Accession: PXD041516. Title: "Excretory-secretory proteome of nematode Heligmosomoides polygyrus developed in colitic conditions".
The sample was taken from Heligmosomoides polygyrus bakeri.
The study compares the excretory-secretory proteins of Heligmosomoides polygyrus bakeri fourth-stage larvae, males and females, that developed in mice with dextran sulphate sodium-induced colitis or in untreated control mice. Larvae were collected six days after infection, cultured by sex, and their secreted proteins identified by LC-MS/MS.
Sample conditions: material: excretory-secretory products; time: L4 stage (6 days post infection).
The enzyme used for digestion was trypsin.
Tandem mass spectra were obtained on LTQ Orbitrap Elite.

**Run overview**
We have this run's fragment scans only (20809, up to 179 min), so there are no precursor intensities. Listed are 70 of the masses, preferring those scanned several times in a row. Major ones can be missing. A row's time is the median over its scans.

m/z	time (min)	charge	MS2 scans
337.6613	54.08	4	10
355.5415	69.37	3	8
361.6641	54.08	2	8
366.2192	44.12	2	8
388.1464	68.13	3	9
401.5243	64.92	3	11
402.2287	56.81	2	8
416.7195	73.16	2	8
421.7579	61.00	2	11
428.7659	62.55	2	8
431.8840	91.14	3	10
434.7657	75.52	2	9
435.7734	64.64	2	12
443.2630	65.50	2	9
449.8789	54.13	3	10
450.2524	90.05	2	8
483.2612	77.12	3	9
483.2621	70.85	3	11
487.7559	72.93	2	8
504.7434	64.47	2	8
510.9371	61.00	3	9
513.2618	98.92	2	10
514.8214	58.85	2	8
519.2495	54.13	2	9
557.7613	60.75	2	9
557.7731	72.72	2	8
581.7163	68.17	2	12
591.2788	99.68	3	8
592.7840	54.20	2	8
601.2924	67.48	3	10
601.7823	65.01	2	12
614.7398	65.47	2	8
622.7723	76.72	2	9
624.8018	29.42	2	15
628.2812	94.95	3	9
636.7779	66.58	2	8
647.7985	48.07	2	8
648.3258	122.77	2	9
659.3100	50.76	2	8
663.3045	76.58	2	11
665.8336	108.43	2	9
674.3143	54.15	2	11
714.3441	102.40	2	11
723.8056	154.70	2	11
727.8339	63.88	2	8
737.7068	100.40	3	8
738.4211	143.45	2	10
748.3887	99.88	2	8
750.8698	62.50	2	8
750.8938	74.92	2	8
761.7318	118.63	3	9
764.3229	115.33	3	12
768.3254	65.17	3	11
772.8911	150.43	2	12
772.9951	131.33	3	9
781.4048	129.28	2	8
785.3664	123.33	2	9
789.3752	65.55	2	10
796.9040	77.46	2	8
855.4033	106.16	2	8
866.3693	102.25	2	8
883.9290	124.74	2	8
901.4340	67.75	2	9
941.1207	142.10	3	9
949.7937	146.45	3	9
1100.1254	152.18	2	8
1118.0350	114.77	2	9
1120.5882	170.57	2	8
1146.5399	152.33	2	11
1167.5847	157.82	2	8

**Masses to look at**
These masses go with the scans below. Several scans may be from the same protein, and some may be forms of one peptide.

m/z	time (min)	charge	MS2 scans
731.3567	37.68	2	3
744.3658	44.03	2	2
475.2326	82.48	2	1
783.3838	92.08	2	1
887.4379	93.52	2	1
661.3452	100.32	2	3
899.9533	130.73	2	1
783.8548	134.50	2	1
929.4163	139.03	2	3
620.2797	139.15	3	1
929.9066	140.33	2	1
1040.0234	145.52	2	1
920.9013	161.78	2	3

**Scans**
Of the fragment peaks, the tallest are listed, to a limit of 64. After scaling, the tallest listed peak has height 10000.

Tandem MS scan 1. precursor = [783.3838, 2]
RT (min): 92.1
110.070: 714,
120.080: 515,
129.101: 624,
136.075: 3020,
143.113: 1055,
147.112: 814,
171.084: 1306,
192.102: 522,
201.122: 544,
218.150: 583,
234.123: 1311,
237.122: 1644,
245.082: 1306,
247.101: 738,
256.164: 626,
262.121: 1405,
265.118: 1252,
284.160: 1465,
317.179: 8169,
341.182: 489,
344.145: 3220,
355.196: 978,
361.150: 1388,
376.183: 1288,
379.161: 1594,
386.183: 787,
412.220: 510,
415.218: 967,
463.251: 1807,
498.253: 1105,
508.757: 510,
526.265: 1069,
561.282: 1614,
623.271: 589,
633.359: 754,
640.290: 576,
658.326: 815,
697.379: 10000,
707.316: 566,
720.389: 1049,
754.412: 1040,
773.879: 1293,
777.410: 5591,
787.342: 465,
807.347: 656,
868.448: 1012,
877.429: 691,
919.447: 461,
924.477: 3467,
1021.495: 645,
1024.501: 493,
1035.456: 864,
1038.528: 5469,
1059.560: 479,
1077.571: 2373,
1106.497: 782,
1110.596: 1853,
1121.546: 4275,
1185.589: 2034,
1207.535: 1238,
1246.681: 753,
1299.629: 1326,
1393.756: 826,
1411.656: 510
Candidate: YTNFNFGSAVSSAAK with an M+2 precursor, fairly high
From: Alpha-amylase (HPBE_LOCUS20917, A0A183GEX6)
Labelled peaks:
* 147.112 = y1
* 218.150 = y2
* 463.251 = y5
* 633.359 = y7
* 317.179 = y7^2+
* 720.389 = y8
* 777.410 = y9
* 924.477 = y10
* 1038.528 = y11
* 1185.589 = y12
* 1299.629 = y13
* 265.118 = b2
* 379.161 = b3
* 787.342 = b6
* 129.101 = y1-H2O
* 201.122 = y2-NH3
* 1021.495 = y11-NH3
* 361.150 = b3-H2O
* 237.122 = a2
* 120.080 = immonium F
* 136.075 = immonium Y

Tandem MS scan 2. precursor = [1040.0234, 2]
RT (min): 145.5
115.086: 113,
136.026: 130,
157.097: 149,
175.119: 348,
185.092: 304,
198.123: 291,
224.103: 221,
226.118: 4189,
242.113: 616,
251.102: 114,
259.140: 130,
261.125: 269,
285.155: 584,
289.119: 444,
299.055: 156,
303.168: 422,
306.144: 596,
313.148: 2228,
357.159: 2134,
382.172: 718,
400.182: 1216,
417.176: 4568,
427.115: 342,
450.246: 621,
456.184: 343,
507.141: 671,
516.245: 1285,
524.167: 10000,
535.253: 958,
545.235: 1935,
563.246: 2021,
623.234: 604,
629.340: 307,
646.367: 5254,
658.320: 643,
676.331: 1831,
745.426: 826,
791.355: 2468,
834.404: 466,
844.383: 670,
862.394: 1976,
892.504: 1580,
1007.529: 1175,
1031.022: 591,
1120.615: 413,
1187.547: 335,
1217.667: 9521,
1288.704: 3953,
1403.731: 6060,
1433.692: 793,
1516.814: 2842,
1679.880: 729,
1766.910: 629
Candidate: PSGASYIDAPIDFVPVFQR, fairly high
From: Uncharacterized protein (HPBE_LOCUS16647, A0A3P8E2I6)
Labelled peaks:
* 175.119 = y1
* 450.246 = y3
* 646.367 = y5
* 892.504 = y7
* 1007.529 = y8
* 1120.615 = y9
* 1217.667 = y10
* 1288.704 = y11
* 1403.731 = y12
* 1516.814 = y13
* 1679.880 = y14
* 1766.910 = y15
* 185.092 = b2
* 242.113 = b3
* 313.148 = b4
* 400.182 = b5
* 563.246 = b6
* 676.331 = b7
* 791.355 = b8
* 862.394 = b9
* 1187.547 = b12
* 1433.692 = b14
* 629.340 = y5-NH3
* 224.103 = b3-H2O
* 382.172 = b5-H2O
* 545.235 = b6-H2O
* 658.320 = b7-H2O
* 844.383 = b9-H2O
* 157.097 = a2
* 285.155 = a4
* 535.253 = a6
* 834.404 = a9
* 1031.022 = precursor-H2O^2+
* 251.102 = internal-SY

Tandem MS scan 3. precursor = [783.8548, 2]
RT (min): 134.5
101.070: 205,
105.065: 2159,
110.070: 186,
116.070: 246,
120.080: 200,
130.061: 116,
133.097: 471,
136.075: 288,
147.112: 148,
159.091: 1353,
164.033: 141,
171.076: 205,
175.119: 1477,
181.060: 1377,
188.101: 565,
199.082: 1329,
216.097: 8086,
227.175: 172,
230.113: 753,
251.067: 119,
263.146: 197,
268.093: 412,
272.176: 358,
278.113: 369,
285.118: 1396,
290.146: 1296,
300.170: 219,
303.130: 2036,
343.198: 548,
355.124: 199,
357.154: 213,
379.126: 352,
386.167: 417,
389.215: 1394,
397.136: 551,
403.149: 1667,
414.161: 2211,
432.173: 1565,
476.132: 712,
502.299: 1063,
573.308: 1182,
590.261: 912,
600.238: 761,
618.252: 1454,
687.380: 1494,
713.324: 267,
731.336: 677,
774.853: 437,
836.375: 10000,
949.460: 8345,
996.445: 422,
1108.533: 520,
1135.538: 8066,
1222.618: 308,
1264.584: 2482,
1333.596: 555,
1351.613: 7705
Candidate: SQSEWIC(mmts)NALVDR, high
From: Lysozyme-1 (lys-1, G3C8W1)
Labelled peaks:
* 175.119 = y1
* 290.146 = y2
* 389.215 = y3
* 502.299 = y4
* 687.380 = y6
* 836.375 = y7
* 949.460 = y8
* 1135.538 = y9
* 1264.584 = y10
* 1351.613 = y11
* 216.097 = b2
* 303.130 = b3
* 432.173 = b4
* 618.252 = b5
* 731.336 = b6
* 1333.596 = y11-H2O
* 285.118 = b3-H2O
* 414.161 = b4-H2O
* 600.238 = b5-H2O
* 713.324 = b6-H2O
* 188.101 = a2
* 590.261 = a5
* 774.853 = precursor-H2O^2+
* 272.176 = internal-WI-CO
* 300.170 = internal-WI
* 101.070 = immonium Q
* 159.091 = immonium W

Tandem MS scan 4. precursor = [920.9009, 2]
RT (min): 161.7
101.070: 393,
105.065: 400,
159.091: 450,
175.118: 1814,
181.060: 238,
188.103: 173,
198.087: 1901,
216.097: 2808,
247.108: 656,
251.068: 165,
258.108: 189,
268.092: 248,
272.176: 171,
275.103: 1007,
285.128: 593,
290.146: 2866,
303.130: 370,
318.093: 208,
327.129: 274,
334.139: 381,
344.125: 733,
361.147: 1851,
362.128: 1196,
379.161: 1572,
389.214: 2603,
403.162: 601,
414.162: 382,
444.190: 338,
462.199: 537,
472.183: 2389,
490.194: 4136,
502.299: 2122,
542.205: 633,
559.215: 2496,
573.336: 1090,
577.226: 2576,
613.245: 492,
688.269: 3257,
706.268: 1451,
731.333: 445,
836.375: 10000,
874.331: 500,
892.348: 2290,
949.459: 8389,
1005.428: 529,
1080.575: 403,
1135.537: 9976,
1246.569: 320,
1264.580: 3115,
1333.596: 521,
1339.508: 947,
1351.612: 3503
Relative to scan 3, this peptide measures about 274.09 Da heavier. The peaks in common include scan 3's y2, y3, y4, y7, y8, y9, y10 and y11. Moved by the same mass: that scan's b2 to 490.194 (b4 here), b3 to 577.226 (b5 here), b4 to 706.268 (b6 here), b5 to 892.348 (b7 here), b6 to 1005.428 (b8 here).
Candidate: (pyro)-QYSQSEWIC(mmts)NALVDR, high
From: Lysozyme-1 (lys-1, G3C8W1)
Labelled peaks:
* 175.118 = y1
* 290.146 = y2
* 389.214 = y3
* 502.299 = y4
* 573.336 = y5
* 836.375 = y7
* 949.459 = y8
* 1135.537 = y9
* 1264.580 = y10
* 1351.612 = y11
* 275.103 = b2
* 490.194 = b4
* 577.226 = b5
* 706.268 = b6
* 892.348 = b7
* 1005.428 = b8
* 1339.508 = b11
* 1246.569 = y10-H2O
* 1333.596 = y11-H2O
* 731.333 = y12-H2O^2+
* 344.125 = b3-H2O
* 472.183 = b4-H2O
* 559.215 = b5-H2O
* 874.331 = b7-H2O
* 247.108 = a2
* 334.139 = a3
* 462.199 = a4
* 188.103 = internal-SQ-CO
* 198.087 = internal-SQ-H2O
* 216.097 = internal-SQ
* 303.130 = internal-SQS
* 379.161 = internal-YSQ
* 403.162 = internal-SEW
* 101.070 = immonium Q
* 159.091 = immonium W

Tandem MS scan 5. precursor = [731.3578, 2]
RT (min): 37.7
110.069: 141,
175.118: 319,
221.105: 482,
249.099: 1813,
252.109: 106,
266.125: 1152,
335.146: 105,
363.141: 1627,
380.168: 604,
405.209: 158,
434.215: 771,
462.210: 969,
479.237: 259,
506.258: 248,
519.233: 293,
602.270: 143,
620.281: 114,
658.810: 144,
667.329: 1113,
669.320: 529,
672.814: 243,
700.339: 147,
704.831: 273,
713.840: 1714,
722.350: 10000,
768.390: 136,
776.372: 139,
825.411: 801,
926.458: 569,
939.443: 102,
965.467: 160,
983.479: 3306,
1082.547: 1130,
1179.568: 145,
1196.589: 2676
Candidate: QHNVGTGVYTTER, high
From: Lysozyme-1 (lys-1, G3C8W1)
Labelled peaks:
* 175.118 = y1
* 405.209 = y3
* 506.258 = y4
* 669.320 = y5
* 768.390 = y6
* 825.411 = y7
* 926.458 = y8
* 983.479 = y9
* 1082.547 = y10
* 1196.589 = y11
* 667.329 = y12^2+
* 266.125 = b2
* 380.168 = b3
* 479.237 = b4
* 965.467 = y9-H2O
* 1179.568 = y11-NH3
* 658.810 = y12-NH3^2+
* 249.099 = b2-NH3
* 363.141 = b3-NH3
* 462.210 = b4-NH3
* 519.233 = b5-NH3
* 620.281 = b6-NH3
* 776.372 = b8-NH3
* 722.350 = precursor-H2O^2+
* 252.109 = internal-HN

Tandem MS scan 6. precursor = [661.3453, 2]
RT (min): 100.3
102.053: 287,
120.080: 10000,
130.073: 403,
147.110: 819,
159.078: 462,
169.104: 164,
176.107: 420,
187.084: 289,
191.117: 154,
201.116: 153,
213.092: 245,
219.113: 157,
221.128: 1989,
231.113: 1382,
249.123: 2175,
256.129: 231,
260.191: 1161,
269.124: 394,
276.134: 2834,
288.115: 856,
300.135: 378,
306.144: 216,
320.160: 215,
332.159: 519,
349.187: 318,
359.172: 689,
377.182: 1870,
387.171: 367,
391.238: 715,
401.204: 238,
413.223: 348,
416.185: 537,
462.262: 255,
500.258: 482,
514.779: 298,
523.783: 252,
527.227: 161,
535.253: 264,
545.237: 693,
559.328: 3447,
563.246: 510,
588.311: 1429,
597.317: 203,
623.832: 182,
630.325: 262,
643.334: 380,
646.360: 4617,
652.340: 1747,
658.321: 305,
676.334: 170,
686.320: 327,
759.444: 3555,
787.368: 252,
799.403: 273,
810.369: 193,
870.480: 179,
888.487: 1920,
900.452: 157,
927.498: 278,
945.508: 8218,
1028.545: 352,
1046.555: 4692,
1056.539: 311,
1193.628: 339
Candidate: TFEGQLQRTGGK, low
From: Uncharacterized protein (HPBE_LOCUS16647, A0A3P8E2I6), if the peptide is right
Labelled peaks:
* 147.110 = y1
* 646.360 = y6
* 759.444 = y7
* 249.123 = b2
* 563.246 = b5
* 676.334 = b6
* 870.480 = y8-NH3
* 927.498 = y9-NH3
* 1056.539 = y10-NH3
* 231.113 = b2-H2O
* 545.237 = b5-H2O
* 658.321 = b6-H2O
* 787.368 = b7-NH3
* 221.128 = a2
* 535.253 = a5
* 652.340 = precursor-H2O^2+
* 159.078 = internal-TG
* 102.053 = immonium E
* 120.080 = immonium F

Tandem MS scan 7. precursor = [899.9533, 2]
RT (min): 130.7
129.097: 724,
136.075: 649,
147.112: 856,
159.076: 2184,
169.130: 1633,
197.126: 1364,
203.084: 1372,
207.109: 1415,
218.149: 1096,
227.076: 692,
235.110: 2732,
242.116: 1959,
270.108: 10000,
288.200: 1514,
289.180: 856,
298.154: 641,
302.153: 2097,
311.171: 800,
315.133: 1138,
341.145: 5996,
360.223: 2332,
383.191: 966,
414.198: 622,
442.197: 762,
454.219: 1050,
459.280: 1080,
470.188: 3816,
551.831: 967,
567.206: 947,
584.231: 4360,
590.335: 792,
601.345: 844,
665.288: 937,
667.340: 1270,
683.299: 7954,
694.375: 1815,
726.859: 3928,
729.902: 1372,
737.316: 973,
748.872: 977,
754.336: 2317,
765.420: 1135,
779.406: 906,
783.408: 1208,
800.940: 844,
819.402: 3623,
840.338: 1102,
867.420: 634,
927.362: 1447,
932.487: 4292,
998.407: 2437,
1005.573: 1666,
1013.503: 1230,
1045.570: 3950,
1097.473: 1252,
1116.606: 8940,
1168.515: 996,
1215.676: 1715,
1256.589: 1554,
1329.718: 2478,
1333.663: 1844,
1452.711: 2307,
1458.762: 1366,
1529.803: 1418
Candidate: (+26)-DQAENVALINDMVAAAK, fairly high
From: Lysozyme-1 (lys-1, G3C8W1)
Labelled peaks:
* 147.112 = y1
* 218.149 = y2
* 360.223 = y4
* 590.335 = y6
* 819.402 = y8
* 932.487 = y9
* 1045.570 = y10
* 1116.606 = y11
* 1215.676 = y12
* 1329.718 = y13
* 1458.762 = y14
* 1529.803 = y15
* 270.108 = b2
* 341.145 = b3
* 470.188 = b4
* 584.231 = b5
* 683.299 = b6
* 754.336 = b7
* 867.420 = b8
* 567.206 = b5-NH3
* 665.288 = b6-H2O
* 737.316 = b7-NH3
* 242.116 = a2
* 302.153 = internal-MVA
* 414.198 = internal-AENV

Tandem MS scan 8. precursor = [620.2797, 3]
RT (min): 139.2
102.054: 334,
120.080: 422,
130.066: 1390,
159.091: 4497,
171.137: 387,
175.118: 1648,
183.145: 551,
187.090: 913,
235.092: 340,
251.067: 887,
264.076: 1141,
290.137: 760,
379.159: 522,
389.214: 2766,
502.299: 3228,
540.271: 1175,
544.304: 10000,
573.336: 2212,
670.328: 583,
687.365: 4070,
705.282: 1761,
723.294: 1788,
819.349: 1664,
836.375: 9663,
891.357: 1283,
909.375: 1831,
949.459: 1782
Candidate: QYSQSEWIC(mmts)NALVDR with an M+1 precursor, high
From: Lysozyme-1 (lys-1, G3C8W1)
Labelled peaks:
* 175.118 = y1
* 389.214 = y3
* 502.299 = y4
* 573.336 = y5
* 836.375 = y7
* 949.459 = y8
* 379.159 = b3
* 723.294 = b6
* 909.375 = b7
* 819.349 = y7-NH3
* 705.282 = b6-H2O
* 891.357 = b7-H2O
* 102.054 = immonium E
* 159.091 = immonium W

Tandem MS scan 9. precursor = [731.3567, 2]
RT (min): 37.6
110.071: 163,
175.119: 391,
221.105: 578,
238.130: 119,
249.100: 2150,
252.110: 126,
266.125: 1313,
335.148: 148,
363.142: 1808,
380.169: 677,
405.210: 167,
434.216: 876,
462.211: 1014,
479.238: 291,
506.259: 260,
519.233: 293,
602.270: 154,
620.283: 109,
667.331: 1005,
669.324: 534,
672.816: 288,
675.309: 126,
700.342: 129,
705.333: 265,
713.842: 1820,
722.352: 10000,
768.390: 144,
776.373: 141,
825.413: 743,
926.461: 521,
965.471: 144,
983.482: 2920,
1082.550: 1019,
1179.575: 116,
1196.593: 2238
The same precursor as scan 5 and at about the same time. Shared peaks include scan 5's y5, y6, y7, y8, y9, y10, y11 and y12^2+.
Candidate: QHNVGTGVYTTER, high
From: Lysozyme-1 (lys-1, G3C8W1)
Labelled peaks:
* 175.119 = y1
* 405.210 = y3
* 506.259 = y4
* 669.324 = y5
* 768.390 = y6
* 825.413 = y7
* 926.461 = y8
* 983.482 = y9
* 1082.550 = y10
* 1196.593 = y11
* 667.331 = y12^2+
* 266.125 = b2
* 380.169 = b3
* 479.238 = b4
* 965.471 = y9-H2O
* 1179.575 = y11-NH3
* 249.100 = b2-NH3
* 363.142 = b3-NH3
* 462.211 = b4-NH3
* 519.233 = b5-NH3
* 620.283 = b6-NH3
* 776.373 = b8-NH3
* 238.130 = a2
* 722.352 = precursor-H2O^2+
* 252.110 = internal-HN
* 110.071 = immonium H

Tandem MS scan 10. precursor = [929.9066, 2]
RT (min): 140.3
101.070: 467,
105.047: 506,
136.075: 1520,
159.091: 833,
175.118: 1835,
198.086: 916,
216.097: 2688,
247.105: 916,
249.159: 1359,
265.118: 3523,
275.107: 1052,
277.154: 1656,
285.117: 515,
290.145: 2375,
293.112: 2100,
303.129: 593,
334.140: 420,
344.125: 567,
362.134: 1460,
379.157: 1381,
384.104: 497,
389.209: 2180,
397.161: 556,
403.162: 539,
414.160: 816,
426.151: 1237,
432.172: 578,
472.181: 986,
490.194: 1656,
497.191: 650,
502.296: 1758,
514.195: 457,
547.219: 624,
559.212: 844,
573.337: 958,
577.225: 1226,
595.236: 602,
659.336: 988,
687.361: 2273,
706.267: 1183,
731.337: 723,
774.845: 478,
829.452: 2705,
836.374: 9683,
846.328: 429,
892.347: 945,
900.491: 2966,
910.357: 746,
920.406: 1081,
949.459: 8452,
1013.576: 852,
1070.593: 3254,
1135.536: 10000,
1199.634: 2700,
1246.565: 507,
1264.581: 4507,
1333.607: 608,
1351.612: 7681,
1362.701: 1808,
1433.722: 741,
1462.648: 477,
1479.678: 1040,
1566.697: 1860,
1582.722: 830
Against scan 4, the neutral mass is about 18.01 Da heavier. Recurring here: scan 4's y2, y4, y5, y7, y8, y9, y10 and y11. Shifted by that mass: that scan's b2 to 293.112, b5 to 595.236, b7 to 910.357.
Candidate: Q(deam)YSQSEWIC(mmts)NALVDR, high
From: Lysozyme-1 (lys-1, G3C8W1)
Labelled peaks:
* 175.118 = y1
* 290.145 = y2
* 502.296 = y4
* 573.337 = y5
* 836.374 = y7
* 949.459 = y8
* 1135.536 = y9
* 1264.581 = y10
* 1351.612 = y11
* 1479.678 = y12
* 1566.697 = y13
* 293.112 = b2
* 595.236 = b5
* 910.357 = b7
* 1246.565 = y10-H2O
* 1333.607 = y11-H2O
* 1462.648 = y12-NH3
* 731.337 = y12-H2O^2+
* 774.845 = y13-H2O^2+
* 362.134 = b3-H2O
* 490.194 = b4-H2O
* 577.225 = b5-H2O
* 706.267 = b6-H2O
* 892.347 = b7-H2O
* 265.118 = a2
* 198.086 = internal-SQ-H2O
* 216.097 = internal-SQ
* 285.117 = internal-SQS-H2O
* 303.129 = internal-SQS
* 403.162 = internal-SEW
* 432.172 = internal-SQSE
* 101.070 = immonium Q
* 136.075 = immonium Y
* 159.091 = immonium W

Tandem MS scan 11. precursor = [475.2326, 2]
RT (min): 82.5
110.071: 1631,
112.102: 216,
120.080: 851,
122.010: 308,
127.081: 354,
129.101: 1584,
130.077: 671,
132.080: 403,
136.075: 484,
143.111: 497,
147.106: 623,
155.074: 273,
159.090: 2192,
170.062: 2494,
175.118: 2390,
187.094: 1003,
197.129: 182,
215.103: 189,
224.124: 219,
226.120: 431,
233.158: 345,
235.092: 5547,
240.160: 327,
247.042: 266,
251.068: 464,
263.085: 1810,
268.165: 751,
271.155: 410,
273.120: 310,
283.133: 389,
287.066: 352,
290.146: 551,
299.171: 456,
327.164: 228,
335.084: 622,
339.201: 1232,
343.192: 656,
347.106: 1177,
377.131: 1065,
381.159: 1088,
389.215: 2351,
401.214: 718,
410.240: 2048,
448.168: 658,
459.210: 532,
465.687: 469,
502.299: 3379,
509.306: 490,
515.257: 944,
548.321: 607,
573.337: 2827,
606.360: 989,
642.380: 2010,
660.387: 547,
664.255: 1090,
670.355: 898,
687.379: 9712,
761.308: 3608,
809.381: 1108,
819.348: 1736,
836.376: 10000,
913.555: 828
Relative to scan 3, the neutral mass is about 617.24 Da lighter. Recurring here: scan 3's y1, y2, y3, y4, y6 and y7.
Candidate: IC(mmts)NALVDR, high
From: Lysozyme-1 (lys-1, G3C8W1)
Labelled peaks:
* 175.118 = y1
* 290.146 = y2
* 389.215 = y3
* 502.299 = y4
* 573.337 = y5
* 687.379 = y6
* 836.376 = y7
* 263.085 = b2
* 377.131 = b3
* 448.168 = b4
* 273.120 = y2-NH3
* 670.355 = y6-NH3
* 819.348 = y7-NH3
* 235.092 = a2
* 215.103 = internal-VD
* 299.171 = internal-NAL
* 335.084 = internal-C(mmts)NA

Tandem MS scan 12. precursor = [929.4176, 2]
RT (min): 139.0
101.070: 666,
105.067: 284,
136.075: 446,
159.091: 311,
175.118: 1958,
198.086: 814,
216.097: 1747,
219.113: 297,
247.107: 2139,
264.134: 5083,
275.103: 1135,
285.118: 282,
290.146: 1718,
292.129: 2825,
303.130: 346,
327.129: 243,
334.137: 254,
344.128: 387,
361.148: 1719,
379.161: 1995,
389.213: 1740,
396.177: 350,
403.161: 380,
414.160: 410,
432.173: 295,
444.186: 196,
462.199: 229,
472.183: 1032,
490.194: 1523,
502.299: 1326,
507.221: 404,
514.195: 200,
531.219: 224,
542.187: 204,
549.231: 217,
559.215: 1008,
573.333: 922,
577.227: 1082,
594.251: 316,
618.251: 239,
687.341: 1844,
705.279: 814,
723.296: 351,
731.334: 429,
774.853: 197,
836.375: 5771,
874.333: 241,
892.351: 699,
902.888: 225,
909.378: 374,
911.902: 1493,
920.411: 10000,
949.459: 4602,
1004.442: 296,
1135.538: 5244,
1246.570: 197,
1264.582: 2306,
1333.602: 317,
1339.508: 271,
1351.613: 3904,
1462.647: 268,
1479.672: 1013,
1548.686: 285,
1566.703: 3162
Compared with scan 10, this peptide measures about 0.98 Da lighter. Recurring here: that scan's y5, y7, y8, y9, y10, y11, y12 and y13. Moved by the same mass: that scan's b2 to 292.129, b5 to 594.251, b7 to 909.378.
Candidate: QYSQSEWIC(mmts)NALVDR, high
From: Lysozyme-1 (lys-1, G3C8W1)
Labelled peaks:
* 175.118 = y1
* 290.146 = y2
* 389.213 = y3
* 502.299 = y4
* 573.333 = y5
* 836.375 = y7
* 949.459 = y8
* 1135.538 = y9
* 1264.582 = y10
* 1351.613 = y11
* 1479.672 = y12
* 1566.703 = y13
* 292.129 = b2
* 379.161 = b3
* 507.221 = b4
* 594.251 = b5
* 723.296 = b6
* 909.378 = b7
* 1246.570 = y10-H2O
* 1333.602 = y11-H2O
* 1462.647 = y12-NH3
* 731.334 = y12-H2O^2+
* 1548.686 = y13-H2O
* 774.853 = y13-H2O^2+
* 275.103 = b2-NH3
* 361.148 = b3-H2O
* 490.194 = b4-NH3
* 577.227 = b5-NH3
* 705.279 = b6-H2O
* 892.351 = b7-NH3
* 1004.442 = b8-H2O
* 1339.508 = b11-NH3
* 101.070 = a1
* 264.134 = a2
* 920.411 = precursor-H2O^2+
* 198.086 = internal-SQ-H2O
* 216.097 = internal-SQ
* 285.118 = internal-SQS-H2O
* 303.130 = internal-SQS
* 403.161 = internal-SEW
* 432.173 = internal-SQSE
* 531.219 = internal-QSEW
* 136.075 = immonium Y
* 159.091 = immonium W

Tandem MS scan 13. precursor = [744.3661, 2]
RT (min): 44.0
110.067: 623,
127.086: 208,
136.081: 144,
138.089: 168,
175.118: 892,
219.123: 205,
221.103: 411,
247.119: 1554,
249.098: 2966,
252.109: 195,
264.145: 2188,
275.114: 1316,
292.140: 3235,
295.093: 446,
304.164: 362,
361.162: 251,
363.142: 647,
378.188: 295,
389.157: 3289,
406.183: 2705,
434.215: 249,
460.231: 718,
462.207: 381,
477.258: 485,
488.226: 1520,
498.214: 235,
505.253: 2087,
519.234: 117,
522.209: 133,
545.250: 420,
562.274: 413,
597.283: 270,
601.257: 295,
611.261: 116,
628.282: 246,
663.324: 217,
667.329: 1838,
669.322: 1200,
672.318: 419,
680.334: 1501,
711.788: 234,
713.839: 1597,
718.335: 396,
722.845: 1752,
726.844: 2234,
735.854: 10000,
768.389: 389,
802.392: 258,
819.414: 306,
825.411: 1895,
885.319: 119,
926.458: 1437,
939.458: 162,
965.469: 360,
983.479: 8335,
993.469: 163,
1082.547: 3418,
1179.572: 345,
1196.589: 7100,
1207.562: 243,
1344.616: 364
Compared with scan 5, the neutral mass is about 26.02 Da heavier. Recurring here: that scan's y5, y6, y7, y8, y9, y10, y11 and y12^2+. Shifted by that mass: that scan's b2 to 292.140, b3 to 406.183, b4 to 505.253.
Candidate: (+26)-QHNVGTGVYTTER, medium
From: Lysozyme-1 (lys-1, G3C8W1), if the peptide is right
Labelled peaks:
* 175.118 = y1
* 304.164 = y2
* 669.322 = y5
* 768.389 = y6
* 825.411 = y7
* 926.458 = y8
* 983.479 = y9
* 1082.547 = y10
* 1196.589 = y11
* 667.329 = y12^2+
* 292.140 = b2
* 406.183 = b3
* 505.253 = b4
* 562.274 = b5
* 663.324 = b6
* 819.414 = b8
* 965.469 = y9-H2O
* 1179.572 = y11-NH3
* 275.114 = b2-NH3
* 389.157 = b3-NH3
* 488.226 = b4-NH3
* 545.250 = b5-NH3
* 802.392 = b8-NH3
* 127.086 = a1
* 264.145 = a2
* 378.188 = a3
* 477.258 = a4
* 735.854 = precursor-NH3^2+
* 252.109 = internal-HN

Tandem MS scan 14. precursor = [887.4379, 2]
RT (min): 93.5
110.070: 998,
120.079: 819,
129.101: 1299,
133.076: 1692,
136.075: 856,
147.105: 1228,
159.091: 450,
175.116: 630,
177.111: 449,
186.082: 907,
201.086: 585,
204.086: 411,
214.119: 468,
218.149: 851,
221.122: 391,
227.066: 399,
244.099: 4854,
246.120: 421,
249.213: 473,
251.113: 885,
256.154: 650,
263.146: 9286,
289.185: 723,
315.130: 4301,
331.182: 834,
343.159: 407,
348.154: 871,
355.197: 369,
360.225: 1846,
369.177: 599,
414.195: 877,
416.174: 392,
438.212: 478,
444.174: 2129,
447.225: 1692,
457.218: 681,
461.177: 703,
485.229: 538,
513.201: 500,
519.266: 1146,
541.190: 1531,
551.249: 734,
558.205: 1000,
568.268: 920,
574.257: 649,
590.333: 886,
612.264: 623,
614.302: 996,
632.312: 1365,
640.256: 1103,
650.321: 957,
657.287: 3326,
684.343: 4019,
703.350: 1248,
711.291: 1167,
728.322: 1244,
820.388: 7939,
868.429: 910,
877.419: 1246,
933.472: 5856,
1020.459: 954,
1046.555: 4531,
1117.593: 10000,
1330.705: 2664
Relative to scan 7, the neutral mass is about 25.03 Da lighter. Recurring here: that scan's y2, y4 and y6.
Candidate: DQAENVALIN(deam)DMVAAAK, fairly high
From: Lysozyme-1 (lys-1, G3C8W1)
Labelled peaks:
* 218.149 = y2
* 289.185 = y3
* 360.225 = y4
* 590.333 = y6
* 820.388 = y8
* 933.472 = y9
* 1046.555 = y10
* 1117.593 = y11
* 1330.705 = y13
* 315.130 = b3
* 444.174 = b4
* 657.287 = b6
* 728.322 = b7
* 129.101 = y1-H2O
* 227.066 = b2-NH3
* 541.190 = b5-NH3
* 640.256 = b6-NH3
* 711.291 = b7-NH3
* 416.174 = a4
* 201.086 = internal-AE
* 214.119 = internal-NV
* 343.159 = internal-ENV
* 414.195 = internal-AENV

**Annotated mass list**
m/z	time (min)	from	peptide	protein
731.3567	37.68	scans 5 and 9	QHNVGTGVYTTER	lys-1
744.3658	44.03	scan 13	(+26)-QHNVGTGVYTTER (uncertain)	lys-1, if the peptide is right
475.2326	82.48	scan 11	IC(mmts)NALVDR	lys-1
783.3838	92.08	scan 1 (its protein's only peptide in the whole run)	YTNFNFGSAVSSAAK with an M+2 precursor	Alpha-amylase (A0A183GEX6) (rests on one peptide)
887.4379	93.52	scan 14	DQAENVALIN(deam)DMVAAAK	lys-1
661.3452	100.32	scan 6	TFEGQLQRTGGK (only a guess)	Uncharacterized protein (A0A3P8E2I6), if the peptide is right
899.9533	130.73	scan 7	(+26)-DQAENVALINDMVAAAK	lys-1
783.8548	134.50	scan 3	SQSEWIC(mmts)NALVDR	lys-1
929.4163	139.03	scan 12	QYSQSEWIC(mmts)NALVDR	lys-1
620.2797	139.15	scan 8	QYSQSEWIC(mmts)NALVDR with an M+1 precursor	lys-1
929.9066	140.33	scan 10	Q(deam)YSQSEWIC(mmts)NALVDR	lys-1
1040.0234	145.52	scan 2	PSGASYIDAPIDFVPVFQR	Uncharacterized protein (A0A3P8E2I6)
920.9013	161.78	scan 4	(pyro)-QYSQSEWIC(mmts)NALVDR	lys-1

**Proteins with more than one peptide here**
- Scans 3, 4, 5, 7, 8, 9, 10, 11, 12 and 14: 5 peptides of Lysozyme-1 (lys-1, G3C8W1). These scans cover residues 132-161 and 209-223 of its 233 residues. Scan 13 may belong here too.